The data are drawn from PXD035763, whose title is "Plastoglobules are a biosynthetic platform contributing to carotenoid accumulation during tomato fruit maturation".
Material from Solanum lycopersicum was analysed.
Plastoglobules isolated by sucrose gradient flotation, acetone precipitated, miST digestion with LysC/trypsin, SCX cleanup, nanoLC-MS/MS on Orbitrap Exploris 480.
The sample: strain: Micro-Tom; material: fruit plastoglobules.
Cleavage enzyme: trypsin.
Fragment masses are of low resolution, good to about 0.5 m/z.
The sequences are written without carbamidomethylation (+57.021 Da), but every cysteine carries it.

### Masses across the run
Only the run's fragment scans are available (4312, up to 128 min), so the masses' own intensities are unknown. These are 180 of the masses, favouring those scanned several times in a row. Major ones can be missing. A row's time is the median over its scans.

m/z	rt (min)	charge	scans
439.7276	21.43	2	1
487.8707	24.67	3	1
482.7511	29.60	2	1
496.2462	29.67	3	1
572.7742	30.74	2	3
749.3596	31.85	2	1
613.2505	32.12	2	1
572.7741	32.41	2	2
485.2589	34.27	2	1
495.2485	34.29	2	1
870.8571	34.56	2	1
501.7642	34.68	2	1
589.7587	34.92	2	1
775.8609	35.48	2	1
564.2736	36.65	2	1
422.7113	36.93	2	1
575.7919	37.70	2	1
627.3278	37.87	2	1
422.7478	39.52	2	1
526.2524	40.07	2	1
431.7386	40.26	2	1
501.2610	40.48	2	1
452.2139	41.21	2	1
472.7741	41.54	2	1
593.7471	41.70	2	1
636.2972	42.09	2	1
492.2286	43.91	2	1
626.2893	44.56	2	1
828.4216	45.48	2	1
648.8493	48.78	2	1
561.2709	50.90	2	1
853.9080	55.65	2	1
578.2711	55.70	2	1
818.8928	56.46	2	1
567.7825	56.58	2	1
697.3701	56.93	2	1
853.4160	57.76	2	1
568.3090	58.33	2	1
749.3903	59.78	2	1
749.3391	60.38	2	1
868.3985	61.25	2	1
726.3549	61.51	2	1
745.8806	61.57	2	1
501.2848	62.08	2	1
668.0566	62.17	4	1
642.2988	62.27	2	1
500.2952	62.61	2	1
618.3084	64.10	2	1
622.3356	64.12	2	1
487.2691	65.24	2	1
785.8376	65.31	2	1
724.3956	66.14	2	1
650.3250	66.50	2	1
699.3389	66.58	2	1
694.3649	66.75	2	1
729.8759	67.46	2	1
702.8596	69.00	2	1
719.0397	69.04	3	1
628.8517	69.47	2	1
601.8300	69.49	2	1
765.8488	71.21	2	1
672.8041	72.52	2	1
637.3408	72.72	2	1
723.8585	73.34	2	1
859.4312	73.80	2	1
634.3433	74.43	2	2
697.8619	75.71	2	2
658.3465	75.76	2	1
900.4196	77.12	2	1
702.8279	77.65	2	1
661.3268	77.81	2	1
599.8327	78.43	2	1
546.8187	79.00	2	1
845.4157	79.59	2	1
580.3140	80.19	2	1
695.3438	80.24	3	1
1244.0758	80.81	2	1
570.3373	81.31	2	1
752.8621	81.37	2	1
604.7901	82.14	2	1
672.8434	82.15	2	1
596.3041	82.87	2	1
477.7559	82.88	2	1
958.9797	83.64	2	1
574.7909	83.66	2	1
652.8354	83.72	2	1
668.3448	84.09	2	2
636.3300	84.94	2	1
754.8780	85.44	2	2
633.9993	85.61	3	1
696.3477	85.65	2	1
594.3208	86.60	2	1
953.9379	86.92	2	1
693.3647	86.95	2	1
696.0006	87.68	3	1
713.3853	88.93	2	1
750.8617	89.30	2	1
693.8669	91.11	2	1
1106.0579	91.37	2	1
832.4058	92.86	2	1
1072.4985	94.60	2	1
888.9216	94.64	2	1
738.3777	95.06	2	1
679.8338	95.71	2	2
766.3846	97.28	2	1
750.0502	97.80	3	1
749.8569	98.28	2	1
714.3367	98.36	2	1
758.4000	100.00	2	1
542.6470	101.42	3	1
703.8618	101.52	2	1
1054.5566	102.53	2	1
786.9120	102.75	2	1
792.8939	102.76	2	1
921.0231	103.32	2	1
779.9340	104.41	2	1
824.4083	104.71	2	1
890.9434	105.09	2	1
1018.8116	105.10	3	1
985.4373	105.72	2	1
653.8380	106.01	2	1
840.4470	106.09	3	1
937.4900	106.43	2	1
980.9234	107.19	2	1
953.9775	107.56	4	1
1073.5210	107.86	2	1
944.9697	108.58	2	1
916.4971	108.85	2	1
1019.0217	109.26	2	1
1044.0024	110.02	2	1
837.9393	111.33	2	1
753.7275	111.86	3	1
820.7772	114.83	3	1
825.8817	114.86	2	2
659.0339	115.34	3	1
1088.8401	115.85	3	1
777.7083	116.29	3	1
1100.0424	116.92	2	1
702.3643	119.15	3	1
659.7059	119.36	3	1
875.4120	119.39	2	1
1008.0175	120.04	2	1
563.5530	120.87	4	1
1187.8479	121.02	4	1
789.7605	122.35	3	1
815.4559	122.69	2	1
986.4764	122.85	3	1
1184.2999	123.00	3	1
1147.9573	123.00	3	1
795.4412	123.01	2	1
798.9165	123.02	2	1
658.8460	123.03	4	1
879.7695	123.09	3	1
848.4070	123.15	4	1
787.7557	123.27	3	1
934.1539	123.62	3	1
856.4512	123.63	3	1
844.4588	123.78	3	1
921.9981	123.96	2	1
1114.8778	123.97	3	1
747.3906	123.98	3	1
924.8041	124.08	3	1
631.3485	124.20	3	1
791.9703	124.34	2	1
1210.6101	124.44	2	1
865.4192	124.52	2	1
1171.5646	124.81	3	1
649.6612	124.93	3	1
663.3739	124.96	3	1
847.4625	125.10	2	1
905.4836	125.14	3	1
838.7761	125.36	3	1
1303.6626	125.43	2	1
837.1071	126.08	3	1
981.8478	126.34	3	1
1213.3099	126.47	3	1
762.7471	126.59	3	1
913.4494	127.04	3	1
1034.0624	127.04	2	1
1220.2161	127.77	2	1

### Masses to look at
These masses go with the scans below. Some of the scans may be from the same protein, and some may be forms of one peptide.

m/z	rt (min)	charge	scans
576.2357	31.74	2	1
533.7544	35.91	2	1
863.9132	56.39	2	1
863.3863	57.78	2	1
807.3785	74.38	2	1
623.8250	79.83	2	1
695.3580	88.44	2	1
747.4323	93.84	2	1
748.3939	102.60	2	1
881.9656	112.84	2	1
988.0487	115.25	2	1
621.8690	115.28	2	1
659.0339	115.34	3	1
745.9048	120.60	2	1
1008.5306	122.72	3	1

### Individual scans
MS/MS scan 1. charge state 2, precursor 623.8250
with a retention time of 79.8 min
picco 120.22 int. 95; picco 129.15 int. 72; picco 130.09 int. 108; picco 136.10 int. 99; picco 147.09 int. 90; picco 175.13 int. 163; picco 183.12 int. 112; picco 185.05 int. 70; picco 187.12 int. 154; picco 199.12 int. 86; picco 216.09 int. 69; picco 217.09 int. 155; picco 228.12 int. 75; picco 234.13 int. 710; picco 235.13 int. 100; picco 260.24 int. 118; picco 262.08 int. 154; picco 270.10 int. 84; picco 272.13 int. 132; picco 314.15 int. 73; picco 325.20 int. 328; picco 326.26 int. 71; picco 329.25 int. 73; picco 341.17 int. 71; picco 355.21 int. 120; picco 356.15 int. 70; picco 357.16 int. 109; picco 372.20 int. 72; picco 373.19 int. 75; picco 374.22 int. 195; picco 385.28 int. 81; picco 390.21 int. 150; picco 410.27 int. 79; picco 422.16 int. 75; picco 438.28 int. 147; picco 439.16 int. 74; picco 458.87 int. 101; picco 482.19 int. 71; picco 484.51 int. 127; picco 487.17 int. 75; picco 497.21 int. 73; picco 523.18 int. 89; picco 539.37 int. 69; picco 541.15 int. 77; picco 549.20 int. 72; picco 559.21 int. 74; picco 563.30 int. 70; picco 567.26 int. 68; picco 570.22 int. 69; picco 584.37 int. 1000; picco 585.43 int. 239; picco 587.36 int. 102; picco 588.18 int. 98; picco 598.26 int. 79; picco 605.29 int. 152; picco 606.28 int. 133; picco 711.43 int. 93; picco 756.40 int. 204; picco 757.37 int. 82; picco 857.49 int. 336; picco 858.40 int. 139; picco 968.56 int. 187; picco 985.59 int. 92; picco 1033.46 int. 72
Top candidate: NFQTGDPLNIK
Assignment confidence: secure
Source protein: Transmembrane 9 superfamily member (A0A3Q7GLA0)
Ions assigned: y5 (584.37) | a2 (234.13) | y8 (857.49) | y5 M+1 (585.43) | y7 (756.40) | y3 (374.22) | b2 (262.08) | b3 (390.21) | y8 M+1 (858.40) | y2 (260.24) | y3-NH3 (357.16) | y1-NH3 (130.09) | imm(F) (120.22) | y9 (985.59) | y1 (147.09) | y7 M+1 (757.37) | b3-NH3 (373.19) | y1-H2O (129.15) | b3-H2O (372.20) | y6-H2O²⁺ (341.17)

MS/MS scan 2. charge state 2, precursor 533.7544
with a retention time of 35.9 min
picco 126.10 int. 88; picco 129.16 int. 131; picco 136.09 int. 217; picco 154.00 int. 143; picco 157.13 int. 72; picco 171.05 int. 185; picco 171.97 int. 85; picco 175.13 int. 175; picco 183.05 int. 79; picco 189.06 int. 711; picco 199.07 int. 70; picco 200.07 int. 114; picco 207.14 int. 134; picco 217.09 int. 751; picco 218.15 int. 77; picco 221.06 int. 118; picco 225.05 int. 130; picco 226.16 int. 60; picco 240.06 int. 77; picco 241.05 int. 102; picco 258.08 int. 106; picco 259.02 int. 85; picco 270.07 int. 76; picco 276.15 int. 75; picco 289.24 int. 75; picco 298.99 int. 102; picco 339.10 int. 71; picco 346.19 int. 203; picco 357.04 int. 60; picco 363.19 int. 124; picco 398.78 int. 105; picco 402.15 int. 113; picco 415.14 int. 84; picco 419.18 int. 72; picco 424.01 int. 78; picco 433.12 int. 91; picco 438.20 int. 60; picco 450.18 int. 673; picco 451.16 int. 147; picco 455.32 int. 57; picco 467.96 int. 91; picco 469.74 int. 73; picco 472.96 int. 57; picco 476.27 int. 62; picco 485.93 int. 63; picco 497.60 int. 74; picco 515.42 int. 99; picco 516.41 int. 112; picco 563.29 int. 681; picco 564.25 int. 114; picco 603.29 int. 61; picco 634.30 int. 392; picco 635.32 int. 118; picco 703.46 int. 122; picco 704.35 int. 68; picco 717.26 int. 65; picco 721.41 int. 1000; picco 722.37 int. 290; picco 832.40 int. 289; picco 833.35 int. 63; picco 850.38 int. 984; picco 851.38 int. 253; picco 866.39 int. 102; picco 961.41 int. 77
Top candidate: SEESAISSTR
Assignment confidence: secure
Source protein: adenylate kinase (A0A3Q7J418)
Ions assigned: y7 (721.41) | y8 (850.38) | b2 (217.09) | a2 (189.06) | y5 (563.29) | y4 (450.18) | y6 (634.30) | y7 M+1 (722.37) | y8-H2O (832.40) | y8 M+1 (851.38) | b3 or y3-NH3 (346.19) | y1 (175.13) | y4 M+1 (451.16) | y3 (363.19) | y6 M+1 (635.32) | y5 M+1 (564.25) | b2-NH3 (200.07) | y2-H2O (258.08) | b4 (433.12) | b4-H2O (415.14) | y9-H2O (961.41) | y2 (276.15) | y1-H2O (157.13) | b2-H2O (199.07) | a5 (476.27)

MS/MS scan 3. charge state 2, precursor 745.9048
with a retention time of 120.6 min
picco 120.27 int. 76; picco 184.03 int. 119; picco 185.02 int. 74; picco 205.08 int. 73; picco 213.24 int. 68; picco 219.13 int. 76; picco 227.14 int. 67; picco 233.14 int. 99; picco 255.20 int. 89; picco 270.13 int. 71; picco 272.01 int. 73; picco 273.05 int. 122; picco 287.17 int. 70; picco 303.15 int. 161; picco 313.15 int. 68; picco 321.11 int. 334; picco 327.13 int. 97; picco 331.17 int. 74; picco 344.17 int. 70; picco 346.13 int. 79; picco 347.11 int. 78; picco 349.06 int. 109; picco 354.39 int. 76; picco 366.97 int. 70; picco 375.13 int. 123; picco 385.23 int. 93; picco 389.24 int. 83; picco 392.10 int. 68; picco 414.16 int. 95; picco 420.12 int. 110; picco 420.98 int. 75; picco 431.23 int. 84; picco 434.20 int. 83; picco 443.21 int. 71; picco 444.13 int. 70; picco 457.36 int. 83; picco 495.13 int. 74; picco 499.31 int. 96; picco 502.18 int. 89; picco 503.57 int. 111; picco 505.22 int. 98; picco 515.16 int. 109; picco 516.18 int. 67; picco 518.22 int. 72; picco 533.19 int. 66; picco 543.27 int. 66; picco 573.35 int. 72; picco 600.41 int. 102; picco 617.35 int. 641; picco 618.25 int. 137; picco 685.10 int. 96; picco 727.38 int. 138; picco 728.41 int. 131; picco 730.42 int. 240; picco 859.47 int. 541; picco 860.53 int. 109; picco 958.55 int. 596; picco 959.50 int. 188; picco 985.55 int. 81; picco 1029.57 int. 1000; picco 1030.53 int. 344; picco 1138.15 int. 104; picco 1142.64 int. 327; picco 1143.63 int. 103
Top candidate: GSGFIAVEIPFTPR
Assignment confidence: secure
Source protein: ATP-dependent Clp protease ATP-binding subunit ClpA homolog CD4A, chloroplastic (CD4A, P31541)
Ions assigned: y9 (1029.57) | y5 (617.35) | y8 (958.55) | y7 (859.47) | y9 M+1 (1030.53) | a4 (321.11) | y10 (1142.64) | y6 (730.42) | y8 M+1 (959.50) | y5 M+1 (618.25) | b3-H2O (184.03) | y7 M+1 (860.53) | b6-H2O or y9²⁺ (515.16) | b4 (349.06) | y10 M+1 (1143.63) | y5-NH3 (600.41) | a6 (505.22) | y2-NH3 (255.20) | y4-H2O (502.18) | a5 (434.20) | b4-H2O (331.17) | b6 (533.19)

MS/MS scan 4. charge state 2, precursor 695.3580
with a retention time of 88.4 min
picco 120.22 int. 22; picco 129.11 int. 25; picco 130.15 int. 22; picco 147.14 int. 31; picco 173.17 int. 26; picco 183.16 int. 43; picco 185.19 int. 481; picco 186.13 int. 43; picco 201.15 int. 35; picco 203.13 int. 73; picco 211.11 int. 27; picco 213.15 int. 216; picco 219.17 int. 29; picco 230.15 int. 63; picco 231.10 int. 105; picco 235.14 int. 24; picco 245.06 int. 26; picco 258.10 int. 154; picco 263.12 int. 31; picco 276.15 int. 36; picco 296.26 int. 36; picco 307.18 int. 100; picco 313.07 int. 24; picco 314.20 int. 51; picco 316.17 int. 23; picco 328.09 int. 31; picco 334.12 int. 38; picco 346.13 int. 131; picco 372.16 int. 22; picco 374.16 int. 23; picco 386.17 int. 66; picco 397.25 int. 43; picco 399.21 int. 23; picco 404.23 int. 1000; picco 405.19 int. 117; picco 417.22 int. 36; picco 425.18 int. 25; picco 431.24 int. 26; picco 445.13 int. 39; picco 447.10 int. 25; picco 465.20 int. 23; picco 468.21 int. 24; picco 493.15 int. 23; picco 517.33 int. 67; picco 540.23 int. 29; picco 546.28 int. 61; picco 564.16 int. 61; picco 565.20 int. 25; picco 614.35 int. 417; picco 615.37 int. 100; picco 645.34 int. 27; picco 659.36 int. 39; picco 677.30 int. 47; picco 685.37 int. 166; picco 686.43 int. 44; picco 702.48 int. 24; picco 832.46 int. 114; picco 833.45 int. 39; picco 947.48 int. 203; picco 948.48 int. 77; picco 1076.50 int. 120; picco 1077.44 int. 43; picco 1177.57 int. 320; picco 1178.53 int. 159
Top candidate: LVTEDFAPLPCK
Assignment confidence: secure
Source protein: UTP--glucose-1-phosphate uridylyltransferase (LOC101248935, A0A3Q7IRS4)
Ions assigned: y3 (404.23) | a2 (185.19) | y5 (614.35) | y10 (1177.57) | b2 (213.15) | y8 (947.48) | y6 (685.37) | y10 M+1 (1178.53) | y9 (1076.50) | y3 M+1 (405.19) | y7 (832.46) | y2 (307.18) | y5 M+1 (615.37) | y8 M+1 (948.48) | y4 (517.33) | y3-H2O (386.17) | b3 (314.20) | y9 M+1 (1077.44) | y7 M+1 (833.45) | b3-H2O (296.26) | y1 (147.14) | b5-H2O (540.23) | y1-H2O (129.11) | b4-H2O (425.18) | imm(F) (120.22)

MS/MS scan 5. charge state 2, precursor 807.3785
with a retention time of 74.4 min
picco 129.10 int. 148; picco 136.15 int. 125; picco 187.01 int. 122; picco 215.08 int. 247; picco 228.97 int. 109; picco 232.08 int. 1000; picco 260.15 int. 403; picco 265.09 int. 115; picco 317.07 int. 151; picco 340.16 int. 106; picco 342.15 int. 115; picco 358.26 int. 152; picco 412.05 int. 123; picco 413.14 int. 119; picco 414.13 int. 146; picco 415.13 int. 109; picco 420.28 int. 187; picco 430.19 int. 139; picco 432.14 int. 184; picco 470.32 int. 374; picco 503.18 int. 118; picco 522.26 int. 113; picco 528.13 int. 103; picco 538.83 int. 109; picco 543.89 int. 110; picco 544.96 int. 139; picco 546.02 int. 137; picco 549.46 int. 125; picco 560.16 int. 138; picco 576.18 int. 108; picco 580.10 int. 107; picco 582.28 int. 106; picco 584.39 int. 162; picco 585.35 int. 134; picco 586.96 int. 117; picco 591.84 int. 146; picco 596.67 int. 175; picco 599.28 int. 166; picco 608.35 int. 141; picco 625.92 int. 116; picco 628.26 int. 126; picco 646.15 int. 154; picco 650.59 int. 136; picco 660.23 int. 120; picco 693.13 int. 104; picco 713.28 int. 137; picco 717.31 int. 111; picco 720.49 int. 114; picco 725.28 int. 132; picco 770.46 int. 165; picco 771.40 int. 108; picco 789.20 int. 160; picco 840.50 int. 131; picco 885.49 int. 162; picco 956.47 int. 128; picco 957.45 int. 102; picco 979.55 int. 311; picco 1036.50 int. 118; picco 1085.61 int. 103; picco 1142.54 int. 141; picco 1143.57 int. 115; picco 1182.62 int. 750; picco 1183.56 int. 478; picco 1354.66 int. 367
Top candidate: CVGDPEADADNPILK
Assignment confidence: secure
Source protein: EGF-like calcium-binding domain-containing protein (LOC101261176, A0A3Q7IJ81)
Ions assigned: a2 (232.08) | y11 (1182.62) | y11 M+1 (1183.56) | b2 or y2 (260.15) | y4 (470.32) | y13 (1354.66) | b4 (432.14) | y7 (770.46) | y8 (885.49) | y5 (584.39) | b3 (317.07) | y1-H2O (129.10) | b4-H2O (414.13) | y11²⁺ (591.84) | y9 (956.47) | y10 (1085.61)

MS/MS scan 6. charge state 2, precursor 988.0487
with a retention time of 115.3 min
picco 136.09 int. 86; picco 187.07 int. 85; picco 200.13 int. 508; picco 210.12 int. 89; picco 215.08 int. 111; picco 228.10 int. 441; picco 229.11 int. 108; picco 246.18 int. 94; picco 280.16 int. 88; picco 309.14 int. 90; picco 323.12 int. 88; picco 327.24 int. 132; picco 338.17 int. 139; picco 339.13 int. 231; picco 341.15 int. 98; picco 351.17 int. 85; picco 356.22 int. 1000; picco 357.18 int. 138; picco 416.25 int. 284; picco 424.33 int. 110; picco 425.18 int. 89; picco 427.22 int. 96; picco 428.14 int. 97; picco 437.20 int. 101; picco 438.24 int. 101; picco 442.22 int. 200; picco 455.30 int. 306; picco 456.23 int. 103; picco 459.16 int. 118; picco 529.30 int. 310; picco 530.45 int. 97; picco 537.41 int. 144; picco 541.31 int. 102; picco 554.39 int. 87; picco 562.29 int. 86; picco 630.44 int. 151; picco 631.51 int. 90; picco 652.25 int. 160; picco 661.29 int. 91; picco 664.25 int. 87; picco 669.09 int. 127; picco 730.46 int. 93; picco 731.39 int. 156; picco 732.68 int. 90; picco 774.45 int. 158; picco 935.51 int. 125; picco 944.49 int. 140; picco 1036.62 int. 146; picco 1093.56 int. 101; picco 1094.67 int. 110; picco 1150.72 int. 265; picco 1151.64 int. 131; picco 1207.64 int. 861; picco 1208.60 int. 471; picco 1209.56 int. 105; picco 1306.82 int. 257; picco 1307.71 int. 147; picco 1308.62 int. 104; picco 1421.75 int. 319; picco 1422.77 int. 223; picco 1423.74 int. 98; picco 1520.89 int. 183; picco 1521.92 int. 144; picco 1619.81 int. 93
Top candidate: NLQVVDVGGGTGFTTLGIVK
Assignment confidence: secure
Source protein: MPBQ/MBSQ family SAM-binding methyltransferase profile domain-containing protein (LOC101255662, A0A3Q7FCN5)
Ions assigned: b3 (356.22) | y13 (1207.64) | a2 (200.13) | y13 M+1 (1208.60) | b2 (228.10) | y15 (1421.75) | y5 (529.30) | b4 (455.30) | y4 (416.25) | y12 (1150.72) | y14 (1306.82) | b3-NH3 (339.13) | y15 M+1 (1422.77) | y16 (1520.89) | b6-NH3 (652.25) | y7 (731.39) | y6 (630.44) | y14 M+1 (1307.71) | y10 (1036.62) | b5-NH3 (537.41) | y16 M+1 (1521.92) | b3-H2O (338.17) | b3 M+1 (357.18) | y12 M+1 (1151.64) | y9 (935.51) | b4 M+1 (456.23) | b4-NH3 (438.24) | b4-H2O (437.20) | y11 (1093.56) | y5 M+1 (530.45) | a4 (427.22) | y2 (246.18) | y17 (1619.81) | b2-H2O (210.12) | b5 (554.39)

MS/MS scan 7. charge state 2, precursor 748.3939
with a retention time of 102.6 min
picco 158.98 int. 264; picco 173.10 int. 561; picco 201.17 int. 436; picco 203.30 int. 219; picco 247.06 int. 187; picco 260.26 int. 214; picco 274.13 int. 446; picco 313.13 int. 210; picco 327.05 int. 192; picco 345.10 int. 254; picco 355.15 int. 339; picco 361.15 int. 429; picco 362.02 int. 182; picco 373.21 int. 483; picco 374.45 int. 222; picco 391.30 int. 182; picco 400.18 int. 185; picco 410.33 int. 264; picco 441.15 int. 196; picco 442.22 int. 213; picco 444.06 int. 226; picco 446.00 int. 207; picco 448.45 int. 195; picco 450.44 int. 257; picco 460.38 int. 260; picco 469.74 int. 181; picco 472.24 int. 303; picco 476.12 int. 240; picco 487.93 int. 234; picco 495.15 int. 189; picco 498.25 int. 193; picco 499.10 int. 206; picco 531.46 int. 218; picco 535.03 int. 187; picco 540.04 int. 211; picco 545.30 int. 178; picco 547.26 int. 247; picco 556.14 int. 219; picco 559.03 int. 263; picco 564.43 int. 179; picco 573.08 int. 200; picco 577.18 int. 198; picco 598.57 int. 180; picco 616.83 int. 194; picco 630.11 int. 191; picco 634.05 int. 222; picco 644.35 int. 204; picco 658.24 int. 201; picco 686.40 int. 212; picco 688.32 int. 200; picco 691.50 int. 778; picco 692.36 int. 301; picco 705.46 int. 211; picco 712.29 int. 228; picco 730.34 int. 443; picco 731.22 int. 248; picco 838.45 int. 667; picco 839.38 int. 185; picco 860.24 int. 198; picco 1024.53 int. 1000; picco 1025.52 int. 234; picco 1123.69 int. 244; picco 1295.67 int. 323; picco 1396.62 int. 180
Top candidate: VTGDVWFGSSVTLK
Assignment confidence: secure
Source protein: UTP--glucose-1-phosphate uridylyltransferase (LOC101248935, A0A3Q7IRS4)
Ions assigned: y9 (1024.53) | y7 (691.50) | y8 (838.45) | a2 (173.10) | b4 (373.21) | b2 (201.17) | y3 (361.15) | b4-H2O (355.15) | y12 (1295.67) | b5 (472.24) | y7 M+1 (692.36) | imm(W) (158.98) | y4 (460.38) | a4 (345.10) | y5 (547.26) | y10 (1123.69) | y9 M+1 (1025.52) | y2 (260.26) | b6 (658.24) | y8 M+1 (839.38) | y13 (1396.62)

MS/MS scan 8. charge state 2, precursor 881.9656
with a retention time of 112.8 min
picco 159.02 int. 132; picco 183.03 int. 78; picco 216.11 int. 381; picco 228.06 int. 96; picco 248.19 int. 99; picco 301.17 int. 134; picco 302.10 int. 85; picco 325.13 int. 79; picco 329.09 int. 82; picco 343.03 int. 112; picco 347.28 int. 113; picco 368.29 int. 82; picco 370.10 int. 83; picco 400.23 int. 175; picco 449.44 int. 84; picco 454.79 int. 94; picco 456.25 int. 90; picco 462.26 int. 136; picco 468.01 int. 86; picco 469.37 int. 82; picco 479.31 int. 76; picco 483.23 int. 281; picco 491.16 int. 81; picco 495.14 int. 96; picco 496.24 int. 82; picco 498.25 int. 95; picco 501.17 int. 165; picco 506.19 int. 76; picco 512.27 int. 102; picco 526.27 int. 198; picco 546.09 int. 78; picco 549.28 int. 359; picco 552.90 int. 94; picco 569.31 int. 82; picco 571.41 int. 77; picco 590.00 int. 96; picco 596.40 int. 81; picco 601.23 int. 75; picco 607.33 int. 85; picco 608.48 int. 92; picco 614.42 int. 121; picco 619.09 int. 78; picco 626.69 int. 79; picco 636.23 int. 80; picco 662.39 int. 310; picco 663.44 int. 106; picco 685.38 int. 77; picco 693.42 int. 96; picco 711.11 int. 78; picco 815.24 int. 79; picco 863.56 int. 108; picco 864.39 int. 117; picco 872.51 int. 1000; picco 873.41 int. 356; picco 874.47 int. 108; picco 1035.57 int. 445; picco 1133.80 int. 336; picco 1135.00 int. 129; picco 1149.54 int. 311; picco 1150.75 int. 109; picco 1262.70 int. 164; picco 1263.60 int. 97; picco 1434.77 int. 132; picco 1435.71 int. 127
Top candidate: TGGLGDLNYPLISDVTK
Assignment confidence: secure
Source protein: thioredoxin-dependent peroxiredoxin (2-CP2, A0A3Q7E9H0)
Ions assigned: y8 (872.51) | y9 (1035.57) | b3 (216.11) | y5 (549.28) | y8 M+1 (873.41) | y10 (1149.54) | y6 (662.39) | b6-H2O (483.23) | b6 (501.17) | y11 (1262.70) | y4 (462.26) | a4 (301.17) | y13 (1434.77) | b2 (159.02) | y13 M+1 (1435.71) | b7 (614.42) | y3 (347.28) | y6 M+1 (663.44) | y2 (248.19) | y11 M+1 (1263.60) | b5-H2O (368.29) | b4 (329.09) | b7-H2O (596.40)

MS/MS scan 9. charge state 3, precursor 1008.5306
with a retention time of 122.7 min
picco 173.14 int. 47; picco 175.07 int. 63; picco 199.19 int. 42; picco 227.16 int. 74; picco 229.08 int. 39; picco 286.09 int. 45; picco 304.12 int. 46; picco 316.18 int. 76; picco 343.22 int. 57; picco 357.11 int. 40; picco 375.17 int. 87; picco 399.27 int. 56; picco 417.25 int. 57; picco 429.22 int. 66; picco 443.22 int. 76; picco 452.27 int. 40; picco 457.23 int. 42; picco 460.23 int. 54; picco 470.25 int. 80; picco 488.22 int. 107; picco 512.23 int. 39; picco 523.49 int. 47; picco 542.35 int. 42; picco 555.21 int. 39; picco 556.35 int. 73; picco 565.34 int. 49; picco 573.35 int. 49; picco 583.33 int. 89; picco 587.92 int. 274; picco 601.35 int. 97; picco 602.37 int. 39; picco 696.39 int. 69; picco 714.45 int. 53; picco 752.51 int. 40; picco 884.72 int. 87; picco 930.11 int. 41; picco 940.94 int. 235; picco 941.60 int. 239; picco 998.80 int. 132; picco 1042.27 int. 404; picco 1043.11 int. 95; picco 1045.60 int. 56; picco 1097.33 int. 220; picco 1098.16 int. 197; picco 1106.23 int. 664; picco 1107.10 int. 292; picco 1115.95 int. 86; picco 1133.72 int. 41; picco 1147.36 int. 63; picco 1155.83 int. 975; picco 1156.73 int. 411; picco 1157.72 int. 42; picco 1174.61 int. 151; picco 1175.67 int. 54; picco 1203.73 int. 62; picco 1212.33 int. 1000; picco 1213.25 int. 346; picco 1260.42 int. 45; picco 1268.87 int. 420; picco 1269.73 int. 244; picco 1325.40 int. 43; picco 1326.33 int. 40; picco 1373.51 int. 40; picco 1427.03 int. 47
Top candidate: ATSDLLLVQSDLYTLTDEGYVIRNPAR
Assignment confidence: secure
Source protein: UTP--glucose-1-phosphate uridylyltransferase (LOC101248935, A0A3Q7IRS4)
Ions assigned: y21²⁺ (1212.33) | y20²⁺ (1155.83) | y19²⁺ (1106.23) | y22²⁺ (1268.87) | y18²⁺ (1042.27) | y10²⁺ (587.92) | b9 (941.60) | y16²⁺ (940.94) | y19-H2O²⁺ (1097.33) | y10 (1174.61) | y17²⁺ (998.80) | b5 (488.22) | b6 (601.35) | b6-H2O (583.33) | b4 (375.17) | y15²⁺ (884.72) | b5-H2O (470.25) | y1 (175.07) | y3 (343.22) | y9 (1045.60) | a5 (460.23) | y10 M+1 (1175.67) | b7 (714.45) | a6 (573.35) | b2 (173.14) | y9²⁺ (523.49) | y23²⁺ (1325.40) | y4 (457.23) | b4-H2O (357.11) | b6 M+1 (602.37)

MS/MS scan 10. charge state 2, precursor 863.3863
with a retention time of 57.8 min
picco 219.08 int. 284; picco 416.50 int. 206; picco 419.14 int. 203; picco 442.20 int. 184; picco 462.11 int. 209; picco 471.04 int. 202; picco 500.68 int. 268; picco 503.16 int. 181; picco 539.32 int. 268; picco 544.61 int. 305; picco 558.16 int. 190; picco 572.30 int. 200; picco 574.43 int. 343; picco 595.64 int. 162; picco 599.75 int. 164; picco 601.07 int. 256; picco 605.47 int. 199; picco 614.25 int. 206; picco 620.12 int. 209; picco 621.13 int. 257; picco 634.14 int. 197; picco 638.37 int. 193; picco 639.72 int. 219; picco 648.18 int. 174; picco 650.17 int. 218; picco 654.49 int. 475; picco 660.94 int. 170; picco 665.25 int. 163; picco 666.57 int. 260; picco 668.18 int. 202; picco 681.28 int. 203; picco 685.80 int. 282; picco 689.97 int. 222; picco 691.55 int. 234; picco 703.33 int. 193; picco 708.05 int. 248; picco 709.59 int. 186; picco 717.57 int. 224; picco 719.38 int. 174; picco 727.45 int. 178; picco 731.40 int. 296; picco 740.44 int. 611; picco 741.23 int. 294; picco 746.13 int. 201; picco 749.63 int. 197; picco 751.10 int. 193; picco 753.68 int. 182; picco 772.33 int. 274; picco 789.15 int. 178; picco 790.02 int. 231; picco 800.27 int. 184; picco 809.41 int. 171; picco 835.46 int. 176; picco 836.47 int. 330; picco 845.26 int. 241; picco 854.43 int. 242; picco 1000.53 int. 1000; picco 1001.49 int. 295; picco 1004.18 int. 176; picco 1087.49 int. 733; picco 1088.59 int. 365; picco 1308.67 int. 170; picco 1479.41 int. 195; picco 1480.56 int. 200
Top candidate: FVGDGYSHCEASGALR
Assignment confidence: secure
Source protein: EGF-like calcium-binding domain-containing protein (LOC101261176, A0A3Q7IJ81)
Ions assigned: y9 (1000.53) | y10 (1087.49) | y14²⁺ (740.44) | y12²⁺ (654.49) | y10 M+1 (1088.59) | y6 (574.43) | y10²⁺ (544.61) | y9 M+1 (1001.49) | a2 (219.08) | precursor-H2O²⁺ (854.43) | y15²⁺ (790.02) | y4 (416.50) | b4 (419.14) | y7 (703.33) | y5 (503.16)

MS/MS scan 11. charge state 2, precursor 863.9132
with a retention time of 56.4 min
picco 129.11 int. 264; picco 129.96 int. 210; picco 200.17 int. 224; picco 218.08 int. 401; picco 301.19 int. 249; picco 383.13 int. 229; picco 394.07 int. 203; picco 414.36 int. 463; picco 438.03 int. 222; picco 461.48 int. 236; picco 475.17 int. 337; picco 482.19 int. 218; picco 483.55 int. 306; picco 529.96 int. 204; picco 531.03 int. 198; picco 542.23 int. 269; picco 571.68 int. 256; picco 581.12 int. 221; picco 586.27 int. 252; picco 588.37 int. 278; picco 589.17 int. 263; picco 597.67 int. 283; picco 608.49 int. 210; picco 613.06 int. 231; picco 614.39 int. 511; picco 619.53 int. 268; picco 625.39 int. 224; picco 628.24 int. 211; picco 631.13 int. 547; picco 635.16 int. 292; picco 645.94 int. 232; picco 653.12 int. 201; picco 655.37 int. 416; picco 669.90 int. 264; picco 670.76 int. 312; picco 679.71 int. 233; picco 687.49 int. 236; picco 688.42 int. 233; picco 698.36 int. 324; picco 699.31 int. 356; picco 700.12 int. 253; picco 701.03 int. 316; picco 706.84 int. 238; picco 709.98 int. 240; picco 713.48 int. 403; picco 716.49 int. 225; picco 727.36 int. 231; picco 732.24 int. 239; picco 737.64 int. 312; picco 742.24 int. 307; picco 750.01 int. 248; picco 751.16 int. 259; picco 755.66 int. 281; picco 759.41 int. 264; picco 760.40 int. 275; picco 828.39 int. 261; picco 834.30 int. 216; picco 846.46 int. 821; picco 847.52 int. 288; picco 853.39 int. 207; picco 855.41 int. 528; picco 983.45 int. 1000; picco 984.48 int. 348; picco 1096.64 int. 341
Top candidate: AGDCNLIHSGAGENLAK
Assignment confidence: secure
Source protein: Pathogenesis-related leaf protein 4 (Q04108) (or a close relative)
Ions assigned: y10 (983.45) | y9 (846.46) | b6 or y6 (631.13) | y2 (218.08) | y10 M+1 (984.48) | y11 (1096.64) | y9 M+1 (847.52) | b2 or y1-H2O (129.11) | y8 (759.41) | y16²⁺ or y9-H2O (828.39) | b6-H2O (613.06) | b7-NH3 (727.36) | y2-H2O (200.17)

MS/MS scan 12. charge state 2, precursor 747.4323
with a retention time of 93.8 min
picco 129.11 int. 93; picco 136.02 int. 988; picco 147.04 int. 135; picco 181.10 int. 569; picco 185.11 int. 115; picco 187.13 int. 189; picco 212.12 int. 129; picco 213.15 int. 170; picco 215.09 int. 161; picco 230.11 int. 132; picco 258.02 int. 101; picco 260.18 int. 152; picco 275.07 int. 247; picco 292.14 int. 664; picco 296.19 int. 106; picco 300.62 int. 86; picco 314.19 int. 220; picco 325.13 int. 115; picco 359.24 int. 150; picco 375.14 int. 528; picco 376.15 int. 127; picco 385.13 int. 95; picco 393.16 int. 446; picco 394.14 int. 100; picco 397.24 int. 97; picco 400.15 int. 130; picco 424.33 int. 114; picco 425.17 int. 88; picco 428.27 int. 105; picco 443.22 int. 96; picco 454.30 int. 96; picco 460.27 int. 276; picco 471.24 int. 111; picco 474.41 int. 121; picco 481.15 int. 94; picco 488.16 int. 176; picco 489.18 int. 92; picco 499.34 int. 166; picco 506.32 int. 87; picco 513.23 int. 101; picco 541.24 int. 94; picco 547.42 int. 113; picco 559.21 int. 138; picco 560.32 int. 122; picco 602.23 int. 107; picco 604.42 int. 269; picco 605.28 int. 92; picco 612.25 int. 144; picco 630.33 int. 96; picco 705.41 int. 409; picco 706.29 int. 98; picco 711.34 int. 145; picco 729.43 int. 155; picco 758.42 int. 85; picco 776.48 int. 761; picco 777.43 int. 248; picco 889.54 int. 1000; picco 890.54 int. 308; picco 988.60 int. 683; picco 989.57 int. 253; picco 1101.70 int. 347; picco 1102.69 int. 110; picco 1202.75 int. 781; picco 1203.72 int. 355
Top candidate: YQTLVIATGSTVLK
Assignment confidence: secure
Source protein: monodehydroascorbate reductase (NADH) (AFRR, A0A3Q7ITD1)
Ions assigned: y9 (889.54) | y12 (1202.75) | y8 (776.48) | y10 (988.60) | b2 (292.14) | b3-H2O (375.14) | b3 (393.16) | y7 (705.41) | y12 M+1 (1203.72) | y11 (1101.70) | y4 (460.27) | y6 (604.42) | y10 M+1 (989.57) | y8 M+1 (777.43) | b2-NH3 (275.07) | b4-H2O (488.16) | y2 (260.18) | y3 (359.24) | y1 (147.04) | y5 (547.42) | y11 M+1 (1102.69) | b3 M+1 (394.14) | y7 M+1 (706.29) | y1-H2O (129.11) | b4 (506.32) | y8-H2O (758.42)

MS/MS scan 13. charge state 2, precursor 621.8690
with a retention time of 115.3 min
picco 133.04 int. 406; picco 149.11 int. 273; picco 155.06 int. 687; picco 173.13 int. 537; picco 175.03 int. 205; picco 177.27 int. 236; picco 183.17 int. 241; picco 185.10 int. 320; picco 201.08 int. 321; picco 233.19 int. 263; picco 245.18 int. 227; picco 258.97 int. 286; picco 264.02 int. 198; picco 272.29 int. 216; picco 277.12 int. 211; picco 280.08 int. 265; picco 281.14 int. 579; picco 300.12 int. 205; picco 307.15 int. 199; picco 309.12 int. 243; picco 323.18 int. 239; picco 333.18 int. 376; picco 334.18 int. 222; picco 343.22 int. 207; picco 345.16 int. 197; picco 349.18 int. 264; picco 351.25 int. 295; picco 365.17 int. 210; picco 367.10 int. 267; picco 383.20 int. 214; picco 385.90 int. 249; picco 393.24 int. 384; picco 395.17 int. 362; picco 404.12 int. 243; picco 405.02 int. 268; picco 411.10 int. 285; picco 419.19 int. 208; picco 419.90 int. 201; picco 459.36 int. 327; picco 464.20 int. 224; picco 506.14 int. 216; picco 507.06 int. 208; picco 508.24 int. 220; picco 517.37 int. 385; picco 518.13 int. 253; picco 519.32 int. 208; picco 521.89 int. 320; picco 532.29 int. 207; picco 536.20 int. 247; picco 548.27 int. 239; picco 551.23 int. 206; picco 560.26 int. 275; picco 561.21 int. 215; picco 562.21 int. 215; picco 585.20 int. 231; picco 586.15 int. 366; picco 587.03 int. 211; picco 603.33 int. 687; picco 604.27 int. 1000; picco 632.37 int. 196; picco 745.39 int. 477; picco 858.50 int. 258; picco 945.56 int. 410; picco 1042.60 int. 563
Top candidate: SIPSIIDLGSLK
Assignment confidence: secure
Source protein: UTP--glucose-1-phosphate uridylyltransferase (LOC101248935, A0A3Q7IRS4)
Ions assigned: y10 (1042.60) | a2 (173.13) | y7 (745.39) | y9 (945.56) | y5 (517.37) | b2 (201.08) | y10²⁺ (521.89) | b4-H2O (367.10) | b3-H2O (280.08) | y8 (858.50) | y4 (404.12) | b2-H2O (183.17) | y6 (632.37)

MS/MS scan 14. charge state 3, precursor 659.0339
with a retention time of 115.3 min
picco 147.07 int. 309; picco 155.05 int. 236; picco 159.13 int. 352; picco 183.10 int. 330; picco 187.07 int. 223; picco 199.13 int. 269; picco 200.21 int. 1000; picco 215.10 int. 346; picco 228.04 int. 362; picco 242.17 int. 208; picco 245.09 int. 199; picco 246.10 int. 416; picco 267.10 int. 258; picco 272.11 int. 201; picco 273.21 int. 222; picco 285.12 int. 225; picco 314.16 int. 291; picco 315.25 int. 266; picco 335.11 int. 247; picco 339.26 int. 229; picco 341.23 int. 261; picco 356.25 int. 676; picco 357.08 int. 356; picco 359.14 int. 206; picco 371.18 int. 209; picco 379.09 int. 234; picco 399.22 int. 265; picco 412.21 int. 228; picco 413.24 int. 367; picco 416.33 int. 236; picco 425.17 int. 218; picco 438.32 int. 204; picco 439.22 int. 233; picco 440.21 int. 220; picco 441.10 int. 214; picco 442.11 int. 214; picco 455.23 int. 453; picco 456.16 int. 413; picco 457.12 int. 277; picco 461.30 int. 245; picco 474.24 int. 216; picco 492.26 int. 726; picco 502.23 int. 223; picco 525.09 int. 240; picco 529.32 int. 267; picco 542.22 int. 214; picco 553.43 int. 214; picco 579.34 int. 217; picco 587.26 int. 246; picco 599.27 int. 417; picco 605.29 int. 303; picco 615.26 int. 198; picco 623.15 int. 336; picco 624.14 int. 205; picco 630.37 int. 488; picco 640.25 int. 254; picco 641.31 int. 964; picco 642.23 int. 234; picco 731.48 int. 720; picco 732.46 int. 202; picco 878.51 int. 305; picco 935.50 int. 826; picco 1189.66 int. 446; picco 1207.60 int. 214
Same neutral mass as scan 6, in a different charge state and at about the same time. Shared peaks include scan 6's b4, y2, y4, y5, y6, y7, y9 and y13.
Top candidate: NLQVVDVGGGTGFTTLGIVK
Assignment confidence: secure
Source protein: MPBQ/MBSQ family SAM-binding methyltransferase profile domain-containing protein (LOC101255662, A0A3Q7FCN5)
Ions assigned: a2 (200.21) | y9 (935.50) | y7 (731.48) | b3 (356.25) | y6 (630.37) | b4 (455.23) | y2 (246.10) | b2 or y2-H2O (228.04) | b13²⁺ (623.15) | y1 (147.07) | y8 (878.51) | y5 (529.32) | y4-NH3 (399.22) | y3-H2O (341.23) | b10-H2O²⁺ (461.30) | y4 (416.33) | y13 (1207.60) | y3 (359.14) | y7 M+1 (732.46)

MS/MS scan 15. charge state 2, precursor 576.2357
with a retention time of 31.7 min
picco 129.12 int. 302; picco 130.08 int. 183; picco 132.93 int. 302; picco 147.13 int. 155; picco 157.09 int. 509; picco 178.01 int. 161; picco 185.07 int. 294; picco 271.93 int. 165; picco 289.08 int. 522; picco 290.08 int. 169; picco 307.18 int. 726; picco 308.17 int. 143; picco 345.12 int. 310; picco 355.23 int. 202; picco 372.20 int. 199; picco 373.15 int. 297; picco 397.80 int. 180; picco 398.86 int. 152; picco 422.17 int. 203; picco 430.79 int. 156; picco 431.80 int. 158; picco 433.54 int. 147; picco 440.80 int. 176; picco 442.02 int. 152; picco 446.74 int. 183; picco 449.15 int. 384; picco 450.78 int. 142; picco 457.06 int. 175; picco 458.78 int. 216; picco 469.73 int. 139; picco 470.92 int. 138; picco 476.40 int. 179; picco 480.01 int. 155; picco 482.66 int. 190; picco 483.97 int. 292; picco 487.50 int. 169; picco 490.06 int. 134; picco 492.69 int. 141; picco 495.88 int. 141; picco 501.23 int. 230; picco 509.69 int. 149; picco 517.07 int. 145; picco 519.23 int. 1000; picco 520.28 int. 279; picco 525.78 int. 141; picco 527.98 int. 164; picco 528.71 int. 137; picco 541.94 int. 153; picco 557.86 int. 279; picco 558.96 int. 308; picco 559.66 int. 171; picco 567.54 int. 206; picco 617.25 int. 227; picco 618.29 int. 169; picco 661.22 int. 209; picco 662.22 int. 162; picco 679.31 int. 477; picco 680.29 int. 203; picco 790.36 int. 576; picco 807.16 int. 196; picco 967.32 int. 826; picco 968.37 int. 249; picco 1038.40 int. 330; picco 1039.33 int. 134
Top candidate: LACQCPDCK
Assignment confidence: secure
Source protein: EGF-like calcium-binding domain-containing protein (LOC101261176, A0A3Q7IJ81)
Ions assigned: y4 (519.23) | y7 (967.32) | y2 (307.18) | y2-H2O (289.08) | a2 (157.09) | y5 (679.31) | y8 (1038.40) | b3 (345.12) | y1-H2O (129.12) | b2 (185.07) | y4 M+1 (520.28) | y7 M+1 (968.37) | y4-H2O (501.23) | y5-H2O (661.22) | y5 M+1 (680.29) | y3 (422.17) | y1 (147.13) | y8 M+1 (1039.33)

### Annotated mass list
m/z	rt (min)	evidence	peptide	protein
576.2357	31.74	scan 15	LACQCPDCK	EGF-like calcium-binding domain-containing protein (A0A3Q7IJ81)
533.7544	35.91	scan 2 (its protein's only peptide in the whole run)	SEESAISSTR	adenylate kinase (A0A3Q7J418) (rests on one peptide)
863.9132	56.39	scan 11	AGDCNLIHSGAGENLAK	Pathogenesis-related leaf protein 4 (Q04108) (or a close relative)
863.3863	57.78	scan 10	FVGDGYSHCEASGALR	EGF-like calcium-binding domain-containing protein (A0A3Q7IJ81)
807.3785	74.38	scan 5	CVGDPEADADNPILK	EGF-like calcium-binding domain-containing protein (A0A3Q7IJ81)
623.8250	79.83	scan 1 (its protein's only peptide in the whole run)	NFQTGDPLNIK	Transmembrane 9 superfamily member (A0A3Q7GLA0) (rests on one peptide)
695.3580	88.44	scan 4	LVTEDFAPLPCK	UTP--glucose-1-phosphate uridylyltransferase (A0A3Q7IRS4)
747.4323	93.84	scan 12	YQTLVIATGSTVLK	AFRR
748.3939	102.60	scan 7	VTGDVWFGSSVTLK	UTP--glucose-1-phosphate uridylyltransferase (A0A3Q7IRS4)
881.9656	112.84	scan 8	TGGLGDLNYPLISDVTK	2-CP2
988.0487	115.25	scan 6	NLQVVDVGGGTGFTTLGIVK	MPBQ/MBSQ family SAM-binding methyltransferase profile domain-containing protein (A0A3Q7FCN5)
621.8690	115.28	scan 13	SIPSIIDLGSLK	UTP--glucose-1-phosphate uridylyltransferase (A0A3Q7IRS4)
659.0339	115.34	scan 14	NLQVVDVGGGTGFTTLGIVK	MPBQ/MBSQ family SAM-binding methyltransferase profile domain-containing protein (A0A3Q7FCN5)
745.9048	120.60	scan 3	GSGFIAVEIPFTPR	CD4A
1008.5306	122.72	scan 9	ATSDLLLVQSDLYTLTDEGYVIRNPAR	UTP--glucose-1-phosphate uridylyltransferase (A0A3Q7IRS4)

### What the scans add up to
- Scans 4, 7, 9 and 13: 4 peptides of UTP--glucose-1-phosphate uridylyltransferase (LOC101248935, A0A3Q7IRS4). These scans cover residues 175-186, 368-394 and 420-445 of its 477 residues.
- Scans 5, 10 and 15: 3 peptides of EGF-like calcium-binding domain-containing protein (LOC101261176, A0A3Q7IJ81). These scans cover residues 339-353, 454-469 and 522-530 of its 624 residues.